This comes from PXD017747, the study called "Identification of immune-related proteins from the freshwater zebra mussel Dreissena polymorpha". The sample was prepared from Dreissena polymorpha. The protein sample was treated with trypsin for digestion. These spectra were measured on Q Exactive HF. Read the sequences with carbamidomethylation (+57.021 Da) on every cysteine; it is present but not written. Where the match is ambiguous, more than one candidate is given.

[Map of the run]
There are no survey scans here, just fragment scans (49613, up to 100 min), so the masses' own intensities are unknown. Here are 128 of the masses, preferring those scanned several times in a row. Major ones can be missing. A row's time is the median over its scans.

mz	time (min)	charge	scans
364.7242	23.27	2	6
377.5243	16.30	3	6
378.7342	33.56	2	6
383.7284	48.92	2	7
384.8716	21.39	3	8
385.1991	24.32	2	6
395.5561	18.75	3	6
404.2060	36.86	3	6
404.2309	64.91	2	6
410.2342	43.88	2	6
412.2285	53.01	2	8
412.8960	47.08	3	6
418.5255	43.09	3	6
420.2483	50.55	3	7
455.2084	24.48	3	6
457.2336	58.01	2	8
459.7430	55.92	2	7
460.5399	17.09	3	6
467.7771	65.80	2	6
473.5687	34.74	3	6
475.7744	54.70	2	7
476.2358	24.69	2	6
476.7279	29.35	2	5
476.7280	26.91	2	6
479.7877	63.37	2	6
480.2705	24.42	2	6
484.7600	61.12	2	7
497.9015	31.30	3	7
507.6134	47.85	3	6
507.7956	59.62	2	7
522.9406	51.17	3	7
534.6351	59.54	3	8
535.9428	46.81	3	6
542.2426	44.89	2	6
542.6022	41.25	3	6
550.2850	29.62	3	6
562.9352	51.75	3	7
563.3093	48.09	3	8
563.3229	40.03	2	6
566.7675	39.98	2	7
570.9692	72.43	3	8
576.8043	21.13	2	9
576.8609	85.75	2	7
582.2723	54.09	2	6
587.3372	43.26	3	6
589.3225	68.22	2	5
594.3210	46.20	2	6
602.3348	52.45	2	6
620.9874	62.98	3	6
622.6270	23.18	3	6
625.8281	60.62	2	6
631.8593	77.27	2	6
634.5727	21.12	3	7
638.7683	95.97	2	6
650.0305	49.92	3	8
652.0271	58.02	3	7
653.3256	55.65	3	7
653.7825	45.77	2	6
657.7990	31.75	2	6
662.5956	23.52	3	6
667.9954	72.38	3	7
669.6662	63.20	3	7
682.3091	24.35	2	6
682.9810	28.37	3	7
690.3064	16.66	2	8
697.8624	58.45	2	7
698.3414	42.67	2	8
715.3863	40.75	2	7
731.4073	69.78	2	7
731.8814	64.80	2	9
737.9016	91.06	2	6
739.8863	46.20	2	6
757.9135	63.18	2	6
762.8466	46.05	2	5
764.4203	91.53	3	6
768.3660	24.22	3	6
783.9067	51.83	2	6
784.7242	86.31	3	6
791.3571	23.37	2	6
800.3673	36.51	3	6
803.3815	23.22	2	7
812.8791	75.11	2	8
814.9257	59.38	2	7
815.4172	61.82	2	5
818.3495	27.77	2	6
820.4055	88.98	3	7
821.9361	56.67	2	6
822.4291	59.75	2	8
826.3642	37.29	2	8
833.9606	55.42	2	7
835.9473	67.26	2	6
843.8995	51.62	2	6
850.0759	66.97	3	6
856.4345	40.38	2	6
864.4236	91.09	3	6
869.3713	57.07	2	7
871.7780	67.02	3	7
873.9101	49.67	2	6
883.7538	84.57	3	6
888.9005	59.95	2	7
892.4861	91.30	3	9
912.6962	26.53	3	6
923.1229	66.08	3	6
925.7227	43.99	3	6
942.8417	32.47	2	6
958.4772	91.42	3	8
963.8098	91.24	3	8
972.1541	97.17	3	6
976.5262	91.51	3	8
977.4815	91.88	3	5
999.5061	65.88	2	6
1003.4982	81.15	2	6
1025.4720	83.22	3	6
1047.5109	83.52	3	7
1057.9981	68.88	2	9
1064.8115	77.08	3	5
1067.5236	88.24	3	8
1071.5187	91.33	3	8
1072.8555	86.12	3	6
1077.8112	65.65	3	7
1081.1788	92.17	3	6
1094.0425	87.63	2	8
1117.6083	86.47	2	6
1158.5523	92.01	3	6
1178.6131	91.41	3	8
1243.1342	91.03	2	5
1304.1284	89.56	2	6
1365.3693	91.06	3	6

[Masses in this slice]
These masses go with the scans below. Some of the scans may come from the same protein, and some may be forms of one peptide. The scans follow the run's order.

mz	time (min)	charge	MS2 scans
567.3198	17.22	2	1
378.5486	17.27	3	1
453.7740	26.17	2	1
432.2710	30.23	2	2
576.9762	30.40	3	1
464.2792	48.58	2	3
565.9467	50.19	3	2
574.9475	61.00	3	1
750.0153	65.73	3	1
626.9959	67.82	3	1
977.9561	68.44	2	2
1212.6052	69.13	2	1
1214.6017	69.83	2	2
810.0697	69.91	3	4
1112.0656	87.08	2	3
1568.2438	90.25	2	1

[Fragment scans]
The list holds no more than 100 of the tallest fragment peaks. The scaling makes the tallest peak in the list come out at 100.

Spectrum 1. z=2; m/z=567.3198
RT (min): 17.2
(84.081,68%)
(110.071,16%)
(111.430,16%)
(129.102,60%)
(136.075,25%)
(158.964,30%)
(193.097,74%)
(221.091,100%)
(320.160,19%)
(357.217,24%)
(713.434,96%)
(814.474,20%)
Interpreted peaks:
221.091  b2
713.434  y6
193.097  a2
84.081  imm K-NH3
129.102  y1-H2O
136.075  imm Y
357.217  y6^2
814.474  y7
320.160  b3
Top hit: GYVTPVKNQK - 90%
Source protein: Cathepsin L (DPMN_031293, A0A9D4RHW8)

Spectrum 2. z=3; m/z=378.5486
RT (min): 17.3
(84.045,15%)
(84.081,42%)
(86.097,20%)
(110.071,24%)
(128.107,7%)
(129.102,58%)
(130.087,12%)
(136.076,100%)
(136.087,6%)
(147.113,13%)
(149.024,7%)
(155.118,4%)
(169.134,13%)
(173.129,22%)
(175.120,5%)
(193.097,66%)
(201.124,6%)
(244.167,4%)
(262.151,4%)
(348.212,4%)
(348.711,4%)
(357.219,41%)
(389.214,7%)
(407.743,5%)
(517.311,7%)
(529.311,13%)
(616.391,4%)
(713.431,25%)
Interpreted peaks:
136.076  imm Y
193.097  a2
129.102  y1-H2O
84.081  imm K-NH3
357.219  y6^2
713.431  y6
173.129  internal VT-CO
84.045  imm Q-NH3
147.113  y1
130.087  y1-NH3
389.214  y3
517.311  y4
201.124  internal VT
407.743  y7^2
Top hit: GYVTPVKNQK - 99%
Source protein: Cathepsin L (DPMN_031293, A0A9D4RHW8)

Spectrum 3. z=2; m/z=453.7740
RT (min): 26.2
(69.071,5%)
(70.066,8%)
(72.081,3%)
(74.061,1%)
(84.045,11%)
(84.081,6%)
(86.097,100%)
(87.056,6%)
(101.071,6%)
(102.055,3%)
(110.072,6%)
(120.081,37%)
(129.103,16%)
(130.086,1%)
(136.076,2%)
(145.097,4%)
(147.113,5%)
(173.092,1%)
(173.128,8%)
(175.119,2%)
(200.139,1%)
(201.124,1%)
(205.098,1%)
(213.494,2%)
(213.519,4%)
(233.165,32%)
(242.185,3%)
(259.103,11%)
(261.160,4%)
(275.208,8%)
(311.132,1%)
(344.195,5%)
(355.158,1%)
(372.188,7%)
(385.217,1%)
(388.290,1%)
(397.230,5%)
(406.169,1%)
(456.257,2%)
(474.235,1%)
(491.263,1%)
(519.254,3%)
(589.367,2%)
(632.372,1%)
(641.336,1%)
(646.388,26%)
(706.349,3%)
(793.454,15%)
Interpreted peaks:
86.097  imm L/I
120.081  imm F
233.165  internal FL-CO
129.103  y1-H2O
259.103  b3
275.208  y2
87.056  a1
84.081  imm K-NH3
147.113  y1
261.160  internal FL
519.254  b5
242.185  internal LK
130.086  y1-NH3
406.169  b4
205.098  internal GF
491.263  a5
388.290  y3
Top hit: [Carbamyl]-ASGFLLKK - 55%; alternatively DKQFLKK - 10%; alternatively anything else - 35%
Source protein: Phosphoglycerate kinase (DPMN_103136, A0A9D4H9A4), if the peptide is right

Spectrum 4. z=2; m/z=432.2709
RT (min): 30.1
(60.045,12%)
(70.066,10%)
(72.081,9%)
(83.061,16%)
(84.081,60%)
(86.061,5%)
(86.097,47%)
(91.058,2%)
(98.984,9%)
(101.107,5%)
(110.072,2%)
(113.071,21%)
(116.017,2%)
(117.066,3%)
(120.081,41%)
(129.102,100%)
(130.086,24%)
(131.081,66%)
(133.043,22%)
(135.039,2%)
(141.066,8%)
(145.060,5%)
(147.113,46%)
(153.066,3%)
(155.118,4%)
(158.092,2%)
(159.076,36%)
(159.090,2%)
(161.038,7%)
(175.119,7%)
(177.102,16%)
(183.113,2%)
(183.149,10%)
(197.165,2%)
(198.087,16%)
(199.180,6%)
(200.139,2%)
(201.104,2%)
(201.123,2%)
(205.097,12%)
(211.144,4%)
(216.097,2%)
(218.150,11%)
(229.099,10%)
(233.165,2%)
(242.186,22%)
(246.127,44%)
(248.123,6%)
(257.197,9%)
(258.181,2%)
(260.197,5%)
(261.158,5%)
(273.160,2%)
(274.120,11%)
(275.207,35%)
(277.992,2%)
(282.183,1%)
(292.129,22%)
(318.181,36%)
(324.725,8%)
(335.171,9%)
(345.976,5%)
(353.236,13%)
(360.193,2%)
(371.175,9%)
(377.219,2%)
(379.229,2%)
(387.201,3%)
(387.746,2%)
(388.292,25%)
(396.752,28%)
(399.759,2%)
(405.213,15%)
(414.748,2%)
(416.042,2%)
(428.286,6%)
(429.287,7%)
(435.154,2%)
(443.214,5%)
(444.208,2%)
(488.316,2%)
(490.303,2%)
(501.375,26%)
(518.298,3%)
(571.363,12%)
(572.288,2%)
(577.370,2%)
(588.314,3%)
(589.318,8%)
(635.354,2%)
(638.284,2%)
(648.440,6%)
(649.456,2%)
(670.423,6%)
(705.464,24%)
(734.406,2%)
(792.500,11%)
Interpreted peaks:
129.102  y1-H2O
131.081  a2
84.081  imm K-NH3
86.097  imm L/I
147.113  y1
120.081  imm F
159.076  b2
318.181  internal GFL
275.207  y2
396.752  y7^2
501.375  y4
388.292  y3
705.464  y6
130.086  y1-NH3
242.186  internal LK
292.129  internal SGF
198.087  b3-H2O
177.102  internal GF-CO
405.213  internal SGFL
353.236  y6^2
205.097  internal GF
60.045  imm S
792.500  y7
274.120  internal SGF-H2O
257.197  y2-H2O
324.725  y5^2
141.066  b2-H2O
648.440  y5
261.158  internal FL
145.060  internal SG
101.107  imm K
117.066  internal SG-CO
216.097  b3
387.746  y7-H2O^2
233.165  internal FL-CO
258.181  y2-NH3
Top hit: ASGFLLKK - 99%
Source protein: Phosphoglycerate kinase (DPMN_103136, A0A9D4H9A4)

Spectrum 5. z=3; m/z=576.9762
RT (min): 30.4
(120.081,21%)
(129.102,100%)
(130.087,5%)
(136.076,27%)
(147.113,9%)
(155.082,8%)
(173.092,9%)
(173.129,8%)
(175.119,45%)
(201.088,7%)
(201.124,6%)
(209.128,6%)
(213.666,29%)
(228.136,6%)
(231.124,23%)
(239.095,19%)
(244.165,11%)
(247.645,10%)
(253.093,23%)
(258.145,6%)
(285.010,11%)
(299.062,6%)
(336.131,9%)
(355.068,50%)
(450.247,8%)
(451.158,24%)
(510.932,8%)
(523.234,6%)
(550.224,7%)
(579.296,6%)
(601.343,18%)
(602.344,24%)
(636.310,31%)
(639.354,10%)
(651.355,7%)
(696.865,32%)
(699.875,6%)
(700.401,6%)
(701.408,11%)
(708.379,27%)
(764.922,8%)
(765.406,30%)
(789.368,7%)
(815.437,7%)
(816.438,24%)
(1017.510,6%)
Interpreted peaks:
175.119  y1
636.310  y6
708.379  y13^2
120.081  imm F
173.092  a2
450.247  y4
764.922  y14^2
651.355  y12^2
201.088  b2
579.296  y5
699.875  y13-NH3^2
1017.510  y10
Top hit: EALNKRPANVGEGFAR - 99%
Source protein: Uncharacterized protein (DPMN_029311, A0A9D4RH05)

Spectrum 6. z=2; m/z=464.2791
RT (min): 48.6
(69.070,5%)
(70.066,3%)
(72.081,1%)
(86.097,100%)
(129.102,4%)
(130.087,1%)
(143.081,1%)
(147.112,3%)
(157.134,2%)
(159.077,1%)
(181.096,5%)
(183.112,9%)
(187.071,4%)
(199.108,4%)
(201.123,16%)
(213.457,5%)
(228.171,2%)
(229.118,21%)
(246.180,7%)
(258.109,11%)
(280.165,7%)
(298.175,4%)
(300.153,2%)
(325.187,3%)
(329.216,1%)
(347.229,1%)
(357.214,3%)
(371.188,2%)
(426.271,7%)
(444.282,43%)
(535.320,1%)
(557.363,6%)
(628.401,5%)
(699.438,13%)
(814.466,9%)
Interpreted peaks:
86.097  imm L/I
444.282  y4
229.118  b2
201.123  a2
699.438  y7
258.109  internal DAA
814.466  y8
280.165  internal PTV-H2O
426.271  y4-H2O
246.180  y2
557.363  y5
628.401  y6
181.096  internal PT-H2O
129.102  y1-H2O
298.175  internal PTV
199.108  internal PT
187.071  internal DA
147.112  y1
70.066  imm P
300.153  b3
371.188  b4
228.171  y2-H2O
329.216  y3-H2O
347.229  y3
159.077  internal DA-CO
72.081  imm V
130.087  y1-NH3
143.081  internal AA
Top hit: IDAALPTVK - 99%
Source protein: Phosphoglycerate kinase (DPMN_103136, A0A9D4H9A4)

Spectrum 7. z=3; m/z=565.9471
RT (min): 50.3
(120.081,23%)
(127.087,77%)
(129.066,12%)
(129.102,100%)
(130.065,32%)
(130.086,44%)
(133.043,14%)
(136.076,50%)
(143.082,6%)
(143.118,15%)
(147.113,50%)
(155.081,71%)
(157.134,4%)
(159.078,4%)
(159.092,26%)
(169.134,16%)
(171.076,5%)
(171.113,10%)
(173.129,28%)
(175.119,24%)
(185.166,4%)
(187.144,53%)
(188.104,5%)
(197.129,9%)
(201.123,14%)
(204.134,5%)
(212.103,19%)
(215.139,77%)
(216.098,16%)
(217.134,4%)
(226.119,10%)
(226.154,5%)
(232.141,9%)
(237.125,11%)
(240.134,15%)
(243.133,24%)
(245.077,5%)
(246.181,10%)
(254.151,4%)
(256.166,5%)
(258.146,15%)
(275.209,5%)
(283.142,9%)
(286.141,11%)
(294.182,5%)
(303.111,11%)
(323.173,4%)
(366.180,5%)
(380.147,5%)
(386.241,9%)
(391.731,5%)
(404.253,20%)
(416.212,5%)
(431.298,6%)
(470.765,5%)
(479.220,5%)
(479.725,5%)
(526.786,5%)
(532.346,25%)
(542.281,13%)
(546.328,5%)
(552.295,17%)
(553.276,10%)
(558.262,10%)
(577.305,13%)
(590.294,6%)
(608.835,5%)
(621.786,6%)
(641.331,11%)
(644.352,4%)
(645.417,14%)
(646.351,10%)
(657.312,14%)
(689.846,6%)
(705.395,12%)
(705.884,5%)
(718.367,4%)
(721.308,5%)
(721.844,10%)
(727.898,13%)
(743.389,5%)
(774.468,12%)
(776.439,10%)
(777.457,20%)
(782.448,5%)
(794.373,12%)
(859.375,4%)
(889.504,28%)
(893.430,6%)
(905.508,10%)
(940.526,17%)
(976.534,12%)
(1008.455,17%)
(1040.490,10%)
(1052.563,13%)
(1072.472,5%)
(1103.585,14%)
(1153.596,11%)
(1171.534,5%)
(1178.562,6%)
Interpreted peaks:
127.087  a2
155.081  b2
175.119  y1
120.081  imm F
657.312  y5-CH4SO
542.281  y4-CH4SO
794.373  y6-CH4SO
721.844  y12^2
689.846  y12-CH4SO^2
1178.562  y10-CH4SO
621.786  y10^2
1072.472  y8
721.308  y5
226.154  a3
479.725  y7^2+i
479.220  y7^2
323.173  b4-H2O
254.151  b3
Top hit: GPVSIGIDVHDM[Oxidation]HFR - 99%
Source protein: Cathepsin L (DPMN_031293, A0A9D4RHW8)

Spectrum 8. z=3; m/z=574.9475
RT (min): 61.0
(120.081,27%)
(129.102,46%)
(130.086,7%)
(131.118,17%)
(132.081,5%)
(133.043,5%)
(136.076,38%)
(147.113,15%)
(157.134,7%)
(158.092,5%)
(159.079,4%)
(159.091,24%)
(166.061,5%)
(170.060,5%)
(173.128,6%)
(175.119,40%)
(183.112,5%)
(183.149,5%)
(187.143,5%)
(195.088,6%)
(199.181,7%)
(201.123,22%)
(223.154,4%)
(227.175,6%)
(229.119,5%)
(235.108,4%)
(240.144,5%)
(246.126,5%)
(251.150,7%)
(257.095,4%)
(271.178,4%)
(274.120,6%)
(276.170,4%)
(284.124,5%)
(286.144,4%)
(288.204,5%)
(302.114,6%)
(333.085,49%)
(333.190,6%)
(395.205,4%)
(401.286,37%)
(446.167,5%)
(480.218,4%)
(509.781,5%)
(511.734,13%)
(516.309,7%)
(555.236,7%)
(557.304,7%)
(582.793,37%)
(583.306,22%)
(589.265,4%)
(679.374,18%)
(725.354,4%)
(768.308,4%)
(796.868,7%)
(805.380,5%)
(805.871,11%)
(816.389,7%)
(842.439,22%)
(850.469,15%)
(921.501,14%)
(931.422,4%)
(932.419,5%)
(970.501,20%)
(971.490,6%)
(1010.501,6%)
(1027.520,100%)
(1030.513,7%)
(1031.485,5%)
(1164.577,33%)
Interpreted peaks:
1027.520  y8
333.085  internal CGD
175.119  y1
136.076  imm Y
582.793  y9^2
401.286  y3
1164.577  y9
201.123  internal DI-CO
842.439  y6
970.501  y7
679.374  y5
516.309  y4
199.181  internal LL-CO
796.868  y13-NH3^2
251.150  internal IH
274.120  b2
195.088  internal HG
227.175  internal LL
1010.501  y8-NH3
158.092  y1-NH3
805.380  y13^2
133.043  imm C(cam)
229.119  internal DI
288.204  y2
446.167  b4
246.126  a2
725.354  y12^2
271.178  y2-NH3
223.154  internal IH-CO
Top hit: ICGDIHGQYYDLLR - 99%
Source protein: Serine/threonine-protein phosphatase (DPMN_009335, A0A9D4N0A9)

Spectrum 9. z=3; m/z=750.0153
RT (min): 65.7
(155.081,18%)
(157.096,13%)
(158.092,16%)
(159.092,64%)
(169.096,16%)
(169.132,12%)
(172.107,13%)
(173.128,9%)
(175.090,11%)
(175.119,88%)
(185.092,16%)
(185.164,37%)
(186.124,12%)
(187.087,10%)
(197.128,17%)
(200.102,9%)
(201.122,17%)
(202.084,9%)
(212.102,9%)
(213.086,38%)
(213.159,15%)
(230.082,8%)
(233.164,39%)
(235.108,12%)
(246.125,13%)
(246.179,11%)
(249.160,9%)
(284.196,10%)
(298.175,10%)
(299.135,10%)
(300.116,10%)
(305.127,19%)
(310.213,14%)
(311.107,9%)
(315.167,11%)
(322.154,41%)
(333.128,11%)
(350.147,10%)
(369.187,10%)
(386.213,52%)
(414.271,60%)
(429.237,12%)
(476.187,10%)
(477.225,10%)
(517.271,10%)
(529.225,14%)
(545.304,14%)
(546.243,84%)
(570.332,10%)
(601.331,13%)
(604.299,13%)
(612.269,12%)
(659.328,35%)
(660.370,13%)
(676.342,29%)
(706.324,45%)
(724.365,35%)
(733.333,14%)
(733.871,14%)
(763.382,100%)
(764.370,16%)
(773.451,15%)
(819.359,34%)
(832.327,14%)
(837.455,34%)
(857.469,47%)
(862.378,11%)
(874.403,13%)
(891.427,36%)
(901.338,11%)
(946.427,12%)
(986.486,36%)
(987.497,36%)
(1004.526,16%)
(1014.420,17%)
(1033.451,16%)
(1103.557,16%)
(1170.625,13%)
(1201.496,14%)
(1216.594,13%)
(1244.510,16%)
Interpreted peaks:
763.382  y6
175.119  y1
233.164  a2
987.497  y8-NH3
891.427  y7
659.328  y5-NH3
676.342  y5
1014.420  b9-H2O
1244.510  b11
1004.526  y8
158.092  y1-NH3
545.304  y4
832.327  b7
1216.594  y10
874.403  y7-NH3
315.167  internal GGLS
298.175  internal LSP
300.116  internal SPD
Top hit: IFCCHGGLSPDLQSMEQIR - 90%
Source protein: Serine/threonine-protein phosphatase (DPMN_009335, A0A9D4N0A9)

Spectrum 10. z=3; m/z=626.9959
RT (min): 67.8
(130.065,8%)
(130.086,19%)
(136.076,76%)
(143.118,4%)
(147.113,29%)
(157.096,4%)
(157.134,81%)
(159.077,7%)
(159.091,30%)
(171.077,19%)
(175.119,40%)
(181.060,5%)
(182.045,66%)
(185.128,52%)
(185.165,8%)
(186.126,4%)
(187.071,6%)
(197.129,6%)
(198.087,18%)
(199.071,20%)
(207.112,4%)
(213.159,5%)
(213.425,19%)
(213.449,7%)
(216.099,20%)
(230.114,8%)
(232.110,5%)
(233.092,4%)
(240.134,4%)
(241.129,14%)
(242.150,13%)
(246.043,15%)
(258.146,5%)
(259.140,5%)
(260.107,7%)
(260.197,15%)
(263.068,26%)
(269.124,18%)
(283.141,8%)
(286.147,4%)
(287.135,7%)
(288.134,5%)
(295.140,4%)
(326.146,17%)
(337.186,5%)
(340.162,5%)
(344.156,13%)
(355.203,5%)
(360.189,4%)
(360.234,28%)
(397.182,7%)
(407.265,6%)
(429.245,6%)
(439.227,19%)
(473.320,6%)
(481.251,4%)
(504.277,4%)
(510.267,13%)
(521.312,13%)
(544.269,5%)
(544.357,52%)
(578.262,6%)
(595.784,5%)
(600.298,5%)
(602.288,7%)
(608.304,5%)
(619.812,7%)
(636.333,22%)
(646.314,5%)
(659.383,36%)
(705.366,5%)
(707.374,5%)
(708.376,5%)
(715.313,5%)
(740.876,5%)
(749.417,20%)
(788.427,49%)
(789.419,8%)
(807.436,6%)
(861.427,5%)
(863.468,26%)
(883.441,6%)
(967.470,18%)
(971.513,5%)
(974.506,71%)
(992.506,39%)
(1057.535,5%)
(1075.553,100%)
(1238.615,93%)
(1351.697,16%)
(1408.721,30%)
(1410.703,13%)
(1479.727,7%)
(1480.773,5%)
Interpreted peaks:
1075.553  y9
1238.615  y10
157.134  a2
136.076  imm Y
974.506  y8
544.357  y5
185.128  b2
788.427  y7
175.119  y1
659.383  y6
159.091  imm W
1408.721  y12
360.234  y3
216.099  internal GGT
198.087  internal GGT-H2O
1351.697  y11
242.150  b3
510.267  b7-H2O
230.114  internal GTA
287.135  internal AGGT
159.077  internal GT
619.812  y10^2
187.071  internal DA
883.441  y17^2
473.320  y4
288.134  internal TW
1057.535  y9-H2O
186.126  internal GK
Top hit: IAGGTAGLYTWEDAIGKR - 99%
Source protein: Uncharacterized protein (DPMN_029311, A0A9D4RH05)

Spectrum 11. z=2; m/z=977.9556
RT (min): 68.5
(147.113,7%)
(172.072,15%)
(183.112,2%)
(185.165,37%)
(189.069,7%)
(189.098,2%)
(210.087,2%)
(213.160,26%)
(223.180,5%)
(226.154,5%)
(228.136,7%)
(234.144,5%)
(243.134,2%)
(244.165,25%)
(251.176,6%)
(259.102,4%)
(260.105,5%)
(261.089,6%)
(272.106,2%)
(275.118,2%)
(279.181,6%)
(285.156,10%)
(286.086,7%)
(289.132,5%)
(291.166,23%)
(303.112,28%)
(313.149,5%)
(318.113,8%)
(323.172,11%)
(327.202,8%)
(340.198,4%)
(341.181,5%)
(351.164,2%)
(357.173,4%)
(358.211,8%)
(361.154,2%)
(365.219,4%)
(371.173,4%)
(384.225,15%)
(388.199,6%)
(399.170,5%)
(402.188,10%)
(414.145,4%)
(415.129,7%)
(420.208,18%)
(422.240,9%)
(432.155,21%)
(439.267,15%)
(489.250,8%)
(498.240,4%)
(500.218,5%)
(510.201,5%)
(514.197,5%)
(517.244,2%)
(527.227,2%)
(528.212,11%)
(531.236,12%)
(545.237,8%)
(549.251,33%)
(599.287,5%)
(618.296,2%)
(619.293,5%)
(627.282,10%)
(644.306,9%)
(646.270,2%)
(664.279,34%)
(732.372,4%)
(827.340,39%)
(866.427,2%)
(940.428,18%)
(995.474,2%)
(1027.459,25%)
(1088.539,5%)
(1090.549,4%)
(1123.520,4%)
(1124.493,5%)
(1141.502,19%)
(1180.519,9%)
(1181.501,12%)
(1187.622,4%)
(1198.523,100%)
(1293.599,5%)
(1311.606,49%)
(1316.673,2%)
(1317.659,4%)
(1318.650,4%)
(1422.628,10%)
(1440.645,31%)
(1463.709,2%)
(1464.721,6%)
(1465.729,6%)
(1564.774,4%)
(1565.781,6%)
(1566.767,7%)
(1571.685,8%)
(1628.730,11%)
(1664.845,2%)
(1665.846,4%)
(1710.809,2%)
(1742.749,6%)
Interpreted peaks:
1198.523  y11
1311.606  y12
827.340  y7
185.165  a2
664.279  y6
549.251  y5
1440.645  y13
303.112  internal NGM
213.160  b2
1027.459  y9
291.166  y3
432.155  internal NGME
1141.502  y10
420.208  y4
940.428  y8
172.072  internal NG
384.225  b4
1181.501  y11-NH3
531.236  y5-H2O
1422.628  y13-H2O
627.282  b6-NH3
285.156  internal LNG
644.306  b6
1180.519  y11-H2O
327.202  b3
318.113  internal GME
1571.685  y14
147.113  y1
228.136  internal LN
189.069  internal GM
1742.749  y16
261.089  internal ME
234.144  y2
1293.599  y12-H2O
259.102  internal GNS
498.240  b5-NH3
243.134  internal EI
646.270  y6-H2O
Top hit: VLNGMEIGNSLYDEEGSK - 99%
Source protein: Phosphoglycerate kinase (DPMN_103136, A0A9D4H9A4)

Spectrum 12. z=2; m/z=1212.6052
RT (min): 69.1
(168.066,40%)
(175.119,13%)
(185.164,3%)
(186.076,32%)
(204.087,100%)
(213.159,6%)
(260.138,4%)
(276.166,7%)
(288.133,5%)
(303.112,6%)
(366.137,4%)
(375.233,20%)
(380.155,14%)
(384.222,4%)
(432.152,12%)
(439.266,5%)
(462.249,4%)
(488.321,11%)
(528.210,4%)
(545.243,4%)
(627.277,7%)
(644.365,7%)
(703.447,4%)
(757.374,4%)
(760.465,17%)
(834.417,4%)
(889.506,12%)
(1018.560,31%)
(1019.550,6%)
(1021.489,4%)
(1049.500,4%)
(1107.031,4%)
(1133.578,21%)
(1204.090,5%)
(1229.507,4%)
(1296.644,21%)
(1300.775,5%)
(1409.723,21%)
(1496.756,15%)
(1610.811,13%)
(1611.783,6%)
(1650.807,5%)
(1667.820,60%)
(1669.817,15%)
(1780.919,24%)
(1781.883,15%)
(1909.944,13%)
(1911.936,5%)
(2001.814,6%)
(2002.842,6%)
Relative to scan 11, the neutral mass is about 469.30 Da heavier. Recurring here: scan 11's b2 and b4. Shifted by that mass: scan 11's y2 to 703.447 (y6 here), y3 to 760.465 (y7 here), y4 to 889.506 (y8 here), y5 to 1018.560 (y9 here), y6 to 1133.578 (y10 here).
Interpreted peaks:
1667.820  y15
1018.560  y9
1780.919  y16
1409.723  y12
1133.578  y10
1296.644  y11
375.233  y3
760.465  y7
1496.756  y13
1610.811  y14
1909.944  y17
175.119  y1
889.506  y8
432.152  internal NGME
488.321  y4
627.277  b6-NH3
276.166  y2
213.159  b2
303.112  internal NGM
1204.090  prec-NH3^2
1650.807  y15-NH3
384.222  b4
1049.500  y19^2
703.447  y6
834.417  y15^2
185.164  a2
Top hit: VLNGMEIGNSLYDEEGSKIVTR - 99%
Source protein: Phosphoglycerate kinase (DPMN_103136, A0A9D4H9A4)

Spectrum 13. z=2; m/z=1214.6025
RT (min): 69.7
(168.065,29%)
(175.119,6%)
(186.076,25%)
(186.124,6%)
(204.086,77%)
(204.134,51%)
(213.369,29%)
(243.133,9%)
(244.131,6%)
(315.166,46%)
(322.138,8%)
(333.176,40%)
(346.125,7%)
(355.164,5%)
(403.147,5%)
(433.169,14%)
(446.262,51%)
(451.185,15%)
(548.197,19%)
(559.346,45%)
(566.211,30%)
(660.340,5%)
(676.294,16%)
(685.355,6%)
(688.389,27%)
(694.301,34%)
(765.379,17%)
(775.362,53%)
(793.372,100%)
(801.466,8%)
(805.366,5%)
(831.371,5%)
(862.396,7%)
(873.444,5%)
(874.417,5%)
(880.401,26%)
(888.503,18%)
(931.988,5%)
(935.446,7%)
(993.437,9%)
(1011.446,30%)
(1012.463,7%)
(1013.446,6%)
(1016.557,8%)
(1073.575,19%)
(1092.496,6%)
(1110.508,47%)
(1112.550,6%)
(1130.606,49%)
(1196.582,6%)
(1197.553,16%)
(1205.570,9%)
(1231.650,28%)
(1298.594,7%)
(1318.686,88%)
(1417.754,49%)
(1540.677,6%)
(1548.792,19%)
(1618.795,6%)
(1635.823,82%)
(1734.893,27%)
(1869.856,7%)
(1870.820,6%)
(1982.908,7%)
Interpreted peaks:
793.372  b7
1318.686  y14
1635.823  y17
775.362  b7-H2O
204.134  y2
446.262  y4
1130.606  y12
1417.754  y15
1110.508  b10
315.166  y3-H2O
559.346  y5
333.176  y3
694.301  b6
1011.446  b9
566.211  b5
1231.650  y13
688.389  y6
1734.893  y18
880.401  b8
548.197  b5-H2O
1073.575  y11
1548.792  y16
888.503  y8
765.379  a7
1197.553  b11
676.294  b6-H2O
451.185  b4
433.169  b4-H2O
993.437  b9-H2O
243.133  internal LE
322.138  b3
801.466  y7
1016.557  y10
346.125  internal TED
862.396  b8-H2O
1982.908  b20
1869.856  b19
1298.594  b12
1092.496  b10-H2O
1540.677  b16
186.124  y2-H2O
1618.795  y17-NH3
805.366  b17-H2O^2
931.988  y19^2
403.147  internal GTED
Top hit: YGTEDKVSMVSTGGGASLELLEGK - 99%
Source protein: Phosphoglycerate kinase (DPMN_103136, A0A9D4H9A4)

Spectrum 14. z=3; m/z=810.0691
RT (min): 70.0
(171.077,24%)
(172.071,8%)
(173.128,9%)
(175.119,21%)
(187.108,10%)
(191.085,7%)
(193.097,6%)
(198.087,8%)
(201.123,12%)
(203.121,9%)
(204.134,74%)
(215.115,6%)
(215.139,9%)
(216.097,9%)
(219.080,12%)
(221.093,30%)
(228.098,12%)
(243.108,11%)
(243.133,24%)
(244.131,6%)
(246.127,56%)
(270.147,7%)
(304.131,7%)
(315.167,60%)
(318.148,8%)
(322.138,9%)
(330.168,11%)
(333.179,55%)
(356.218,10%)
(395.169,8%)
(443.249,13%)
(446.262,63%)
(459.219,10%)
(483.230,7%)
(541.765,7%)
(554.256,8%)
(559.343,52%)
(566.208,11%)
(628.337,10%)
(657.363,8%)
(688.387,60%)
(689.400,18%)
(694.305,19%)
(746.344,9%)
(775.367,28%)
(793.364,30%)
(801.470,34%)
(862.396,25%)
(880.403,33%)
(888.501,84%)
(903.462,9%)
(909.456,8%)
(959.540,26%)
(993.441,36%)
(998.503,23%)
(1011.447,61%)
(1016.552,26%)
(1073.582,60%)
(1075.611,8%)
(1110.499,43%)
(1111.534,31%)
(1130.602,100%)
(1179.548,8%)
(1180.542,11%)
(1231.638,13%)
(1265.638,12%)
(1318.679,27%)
The same neutral mass as scan 13, at another charge and at about the same time. The peaks in common include that scan's y6, y7, y8, y10, y11, y12, y13 and y14.
Interpreted peaks:
1130.602  y12
888.501  y8
204.134  y2
446.262  y4
1011.447  b9
688.387  y6
1073.582  y11
315.167  y3-H2O
333.179  y3
559.343  y5
1110.499  b10
993.441  b9-H2O
801.470  y7
880.403  b8
793.364  b7
221.093  b2
775.367  b7-H2O
1318.679  y14
1016.552  y10
959.540  y9
862.396  b8-H2O
243.133  internal LE
694.305  b6
1231.638  y13
443.249  internal SLEL
201.123  internal SL
219.080  internal SM
330.168  internal SLE
566.208  b5
243.108  internal GGGA
1180.542  b11-H2O+i
187.108  y2-NH3
356.218  internal LEL
173.128  internal SL-CO
322.138  b3
215.139  internal LE-CO
216.097  internal TGG
172.071  internal GGG
318.148  internal VSM
198.087  internal TGG-H2O
1179.548  b11-H2O
191.085  internal SM-CO
304.131  b3-H2O
244.131  internal DK
193.097  a2
Top hit: YGTEDKVSMVSTGGGASLELLEGK - 99%
Source protein: Phosphoglycerate kinase (DPMN_103136, A0A9D4H9A4)

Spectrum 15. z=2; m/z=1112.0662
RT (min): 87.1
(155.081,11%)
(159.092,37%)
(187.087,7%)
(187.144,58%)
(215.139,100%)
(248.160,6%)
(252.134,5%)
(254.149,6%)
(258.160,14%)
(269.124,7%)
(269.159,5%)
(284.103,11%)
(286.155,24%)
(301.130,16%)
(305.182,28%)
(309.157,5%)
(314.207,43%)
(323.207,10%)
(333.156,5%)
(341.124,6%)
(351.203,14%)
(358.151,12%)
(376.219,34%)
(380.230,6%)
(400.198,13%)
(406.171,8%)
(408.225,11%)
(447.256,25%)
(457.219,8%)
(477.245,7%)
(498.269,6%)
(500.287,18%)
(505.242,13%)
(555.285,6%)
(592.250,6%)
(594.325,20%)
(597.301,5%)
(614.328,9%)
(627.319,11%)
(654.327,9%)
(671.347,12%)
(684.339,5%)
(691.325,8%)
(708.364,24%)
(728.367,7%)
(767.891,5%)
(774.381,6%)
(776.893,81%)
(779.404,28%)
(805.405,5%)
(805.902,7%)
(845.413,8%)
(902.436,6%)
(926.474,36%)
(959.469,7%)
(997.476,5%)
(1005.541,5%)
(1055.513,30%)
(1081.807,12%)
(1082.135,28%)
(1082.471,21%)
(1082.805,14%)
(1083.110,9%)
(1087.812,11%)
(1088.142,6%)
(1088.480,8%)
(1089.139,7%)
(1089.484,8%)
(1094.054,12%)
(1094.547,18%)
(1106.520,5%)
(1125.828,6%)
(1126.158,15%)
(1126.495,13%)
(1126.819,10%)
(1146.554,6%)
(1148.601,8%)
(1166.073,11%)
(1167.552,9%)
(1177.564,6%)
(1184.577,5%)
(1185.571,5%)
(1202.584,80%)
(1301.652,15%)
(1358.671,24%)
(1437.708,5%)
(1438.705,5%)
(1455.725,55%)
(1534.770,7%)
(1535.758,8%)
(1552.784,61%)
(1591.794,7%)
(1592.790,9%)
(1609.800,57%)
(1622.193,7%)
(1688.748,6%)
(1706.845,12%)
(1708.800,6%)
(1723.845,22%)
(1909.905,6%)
Interpreted peaks:
215.139  b2
776.893  y15^2
1202.584  y11
1552.784  y15
187.144  a2
1609.800  y16
1455.725  y14
314.207  b3
159.092  imm W
926.474  y9
376.219  y4
1055.513  y10
305.182  y3
779.404  y8
447.256  y5
1358.671  y13
708.364  y7
286.155  internal VW
1723.845  y17
594.325  y6
500.287  b4
301.130  internal WN
1301.652  y12
351.203  internal PPGV
258.160  internal VW-CO
400.198  internal VWN
671.347  b6
358.151  internal WNG
155.081  internal GP
1592.790  y16-H2O+i
614.328  b5
654.327  b6-NH3
1535.758  y15-NH3
457.219  internal VWNG
1534.770  y15-H2O
728.367  y14^2
805.902  y16^2+i
269.124  internal NGP
1591.794  y16-H2O
498.269  internal PPGVF
254.149  internal PGV
248.160  y2
252.134  internal GPP
1438.705  y14-NH3
767.891  y15-H2O^2
597.301  b5-NH3
1185.571  y11-H2O+i
1184.577  y11-H2O
1437.708  y14-H2O
309.157  internal GPPG
333.156  internal FAN
805.405  y16^2
Top hit: TIVWNGPPGVFEFANFAAGTK - 99%
Source protein: Phosphoglycerate kinase (DPMN_103136, A0A9D4H9A4)

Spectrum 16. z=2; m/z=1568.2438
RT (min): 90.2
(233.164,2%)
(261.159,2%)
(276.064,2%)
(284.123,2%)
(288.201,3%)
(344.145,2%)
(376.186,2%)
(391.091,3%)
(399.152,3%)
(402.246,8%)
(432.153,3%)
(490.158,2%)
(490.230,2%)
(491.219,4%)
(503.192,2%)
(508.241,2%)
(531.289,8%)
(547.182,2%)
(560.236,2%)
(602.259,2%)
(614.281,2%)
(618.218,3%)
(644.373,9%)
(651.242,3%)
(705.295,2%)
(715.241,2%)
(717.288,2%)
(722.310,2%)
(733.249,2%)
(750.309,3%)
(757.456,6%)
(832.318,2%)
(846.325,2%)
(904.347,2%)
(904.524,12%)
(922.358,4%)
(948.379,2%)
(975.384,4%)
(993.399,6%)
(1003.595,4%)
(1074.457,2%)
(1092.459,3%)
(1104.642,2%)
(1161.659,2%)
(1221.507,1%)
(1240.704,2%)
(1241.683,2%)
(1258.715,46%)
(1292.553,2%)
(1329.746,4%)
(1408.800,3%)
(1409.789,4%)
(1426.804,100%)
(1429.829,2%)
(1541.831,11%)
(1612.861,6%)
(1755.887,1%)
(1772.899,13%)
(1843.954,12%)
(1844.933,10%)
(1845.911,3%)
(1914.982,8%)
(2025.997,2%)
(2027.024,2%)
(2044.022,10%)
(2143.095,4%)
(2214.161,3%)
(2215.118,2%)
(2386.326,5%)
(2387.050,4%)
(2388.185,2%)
Interpreted peaks:
1426.804  y13
1258.715  y11
1772.899  y16
904.524  y7
1843.954  y17
1541.831  y14
2044.022  y19
644.373  y5
1914.982  y18
531.289  y4
402.246  y3
757.456  y6
1612.861  y15
993.399  b9
1003.595  y8
975.384  b9-H2O
2143.095  y20
491.219  b4
922.358  b8
1329.746  y12
1409.789  y13-NH3
432.153  internal DCVG
750.309  b6
1092.459  b10
391.091  internal DDC
288.201  y2
1408.800  y13-H2O
651.242  b5
376.186  b3
2025.997  y19-H2O
1241.683  y11-NH3
1104.642  y9
233.164  a2
1074.457  b10-H2O
284.123  internal ADP
1161.659  y10
490.158  internal DDCV
904.347  b8-H2O
344.145  internal LDD
261.159  b2
276.064  internal DC
1240.704  y11-H2O
1292.553  b12
1221.507  b11
1755.887  y16-NH3
Top hit: FLDDCVGDAVEAACADPAPGTVFLLENLR - 99%
Source protein: Phosphoglycerate kinase (DPMN_103136, A0A9D4H9A4)

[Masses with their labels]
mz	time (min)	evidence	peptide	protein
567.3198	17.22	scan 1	GYVTPVKNQK	Cathepsin L (A0A9D4RHW8)
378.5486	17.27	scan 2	GYVTPVKNQK	Cathepsin L (A0A9D4RHW8)
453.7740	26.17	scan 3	[Carbamyl]-ASGFLLKK (uncertain)	Phosphoglycerate kinase (A0A9D4H9A4), if the peptide is right
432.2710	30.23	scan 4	ASGFLLKK	Phosphoglycerate kinase (A0A9D4H9A4)
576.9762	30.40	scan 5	EALNKRPANVGEGFAR	Uncharacterized protein (A0A9D4RH05)
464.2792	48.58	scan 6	IDAALPTVK	Phosphoglycerate kinase (A0A9D4H9A4)
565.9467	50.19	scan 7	GPVSIGIDVHDM[Oxidation]HFR	Cathepsin L (A0A9D4RHW8)
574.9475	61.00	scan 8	ICGDIHGQYYDLLR	Serine/threonine-protein phosphatase (A0A9D4N0A9)
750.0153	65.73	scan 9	IFCCHGGLSPDLQSMEQIR	Serine/threonine-protein phosphatase (A0A9D4N0A9)
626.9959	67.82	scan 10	IAGGTAGLYTWEDAIGKR	Uncharacterized protein (A0A9D4RH05)
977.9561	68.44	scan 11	VLNGMEIGNSLYDEEGSK	Phosphoglycerate kinase (A0A9D4H9A4)
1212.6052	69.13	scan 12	VLNGMEIGNSLYDEEGSKIVTR	Phosphoglycerate kinase (A0A9D4H9A4)
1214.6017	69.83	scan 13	YGTEDKVSMVSTGGGASLELLEGK	Phosphoglycerate kinase (A0A9D4H9A4)
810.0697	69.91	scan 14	YGTEDKVSMVSTGGGASLELLEGK	Phosphoglycerate kinase (A0A9D4H9A4)
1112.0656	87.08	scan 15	TIVWNGPPGVFEFANFAAGTK	Phosphoglycerate kinase (A0A9D4H9A4)
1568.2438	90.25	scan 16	FLDDCVGDAVEAACADPAPGTVFLLENLR	Phosphoglycerate kinase (A0A9D4H9A4)

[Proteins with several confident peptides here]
- Scans 1, 2 and 7: 2 peptides of Cathepsin L (DPMN_031293, A0A9D4RHW8). These scans cover residues 153-162 and 275-289 of its 361 residues.
- Scans 4, 6, 11, 12, 13, 14, 15 and 16: 7 peptides of Phosphoglycerate kinase (DPMN_103136, A0A9D4H9A4). These scans cover residues 39-47, 93-121, 183-190, 245-266, 331-351 and 381-404 of its 415 residues. Scan 3 may belong here too.
- Scans 5 and 10: 2 peptides of Uncharacterized protein (DPMN_029311, A0A9D4RH05). These scans cover residues 396-413 and 899-914 of its 1128 residues.
- Scans 8 and 9: 2 peptides of Serine/threonine-protein phosphatase (DPMN_009335, A0A9D4N0A9). These scans cover residues 61-74 and 169-187 of its 328 residues.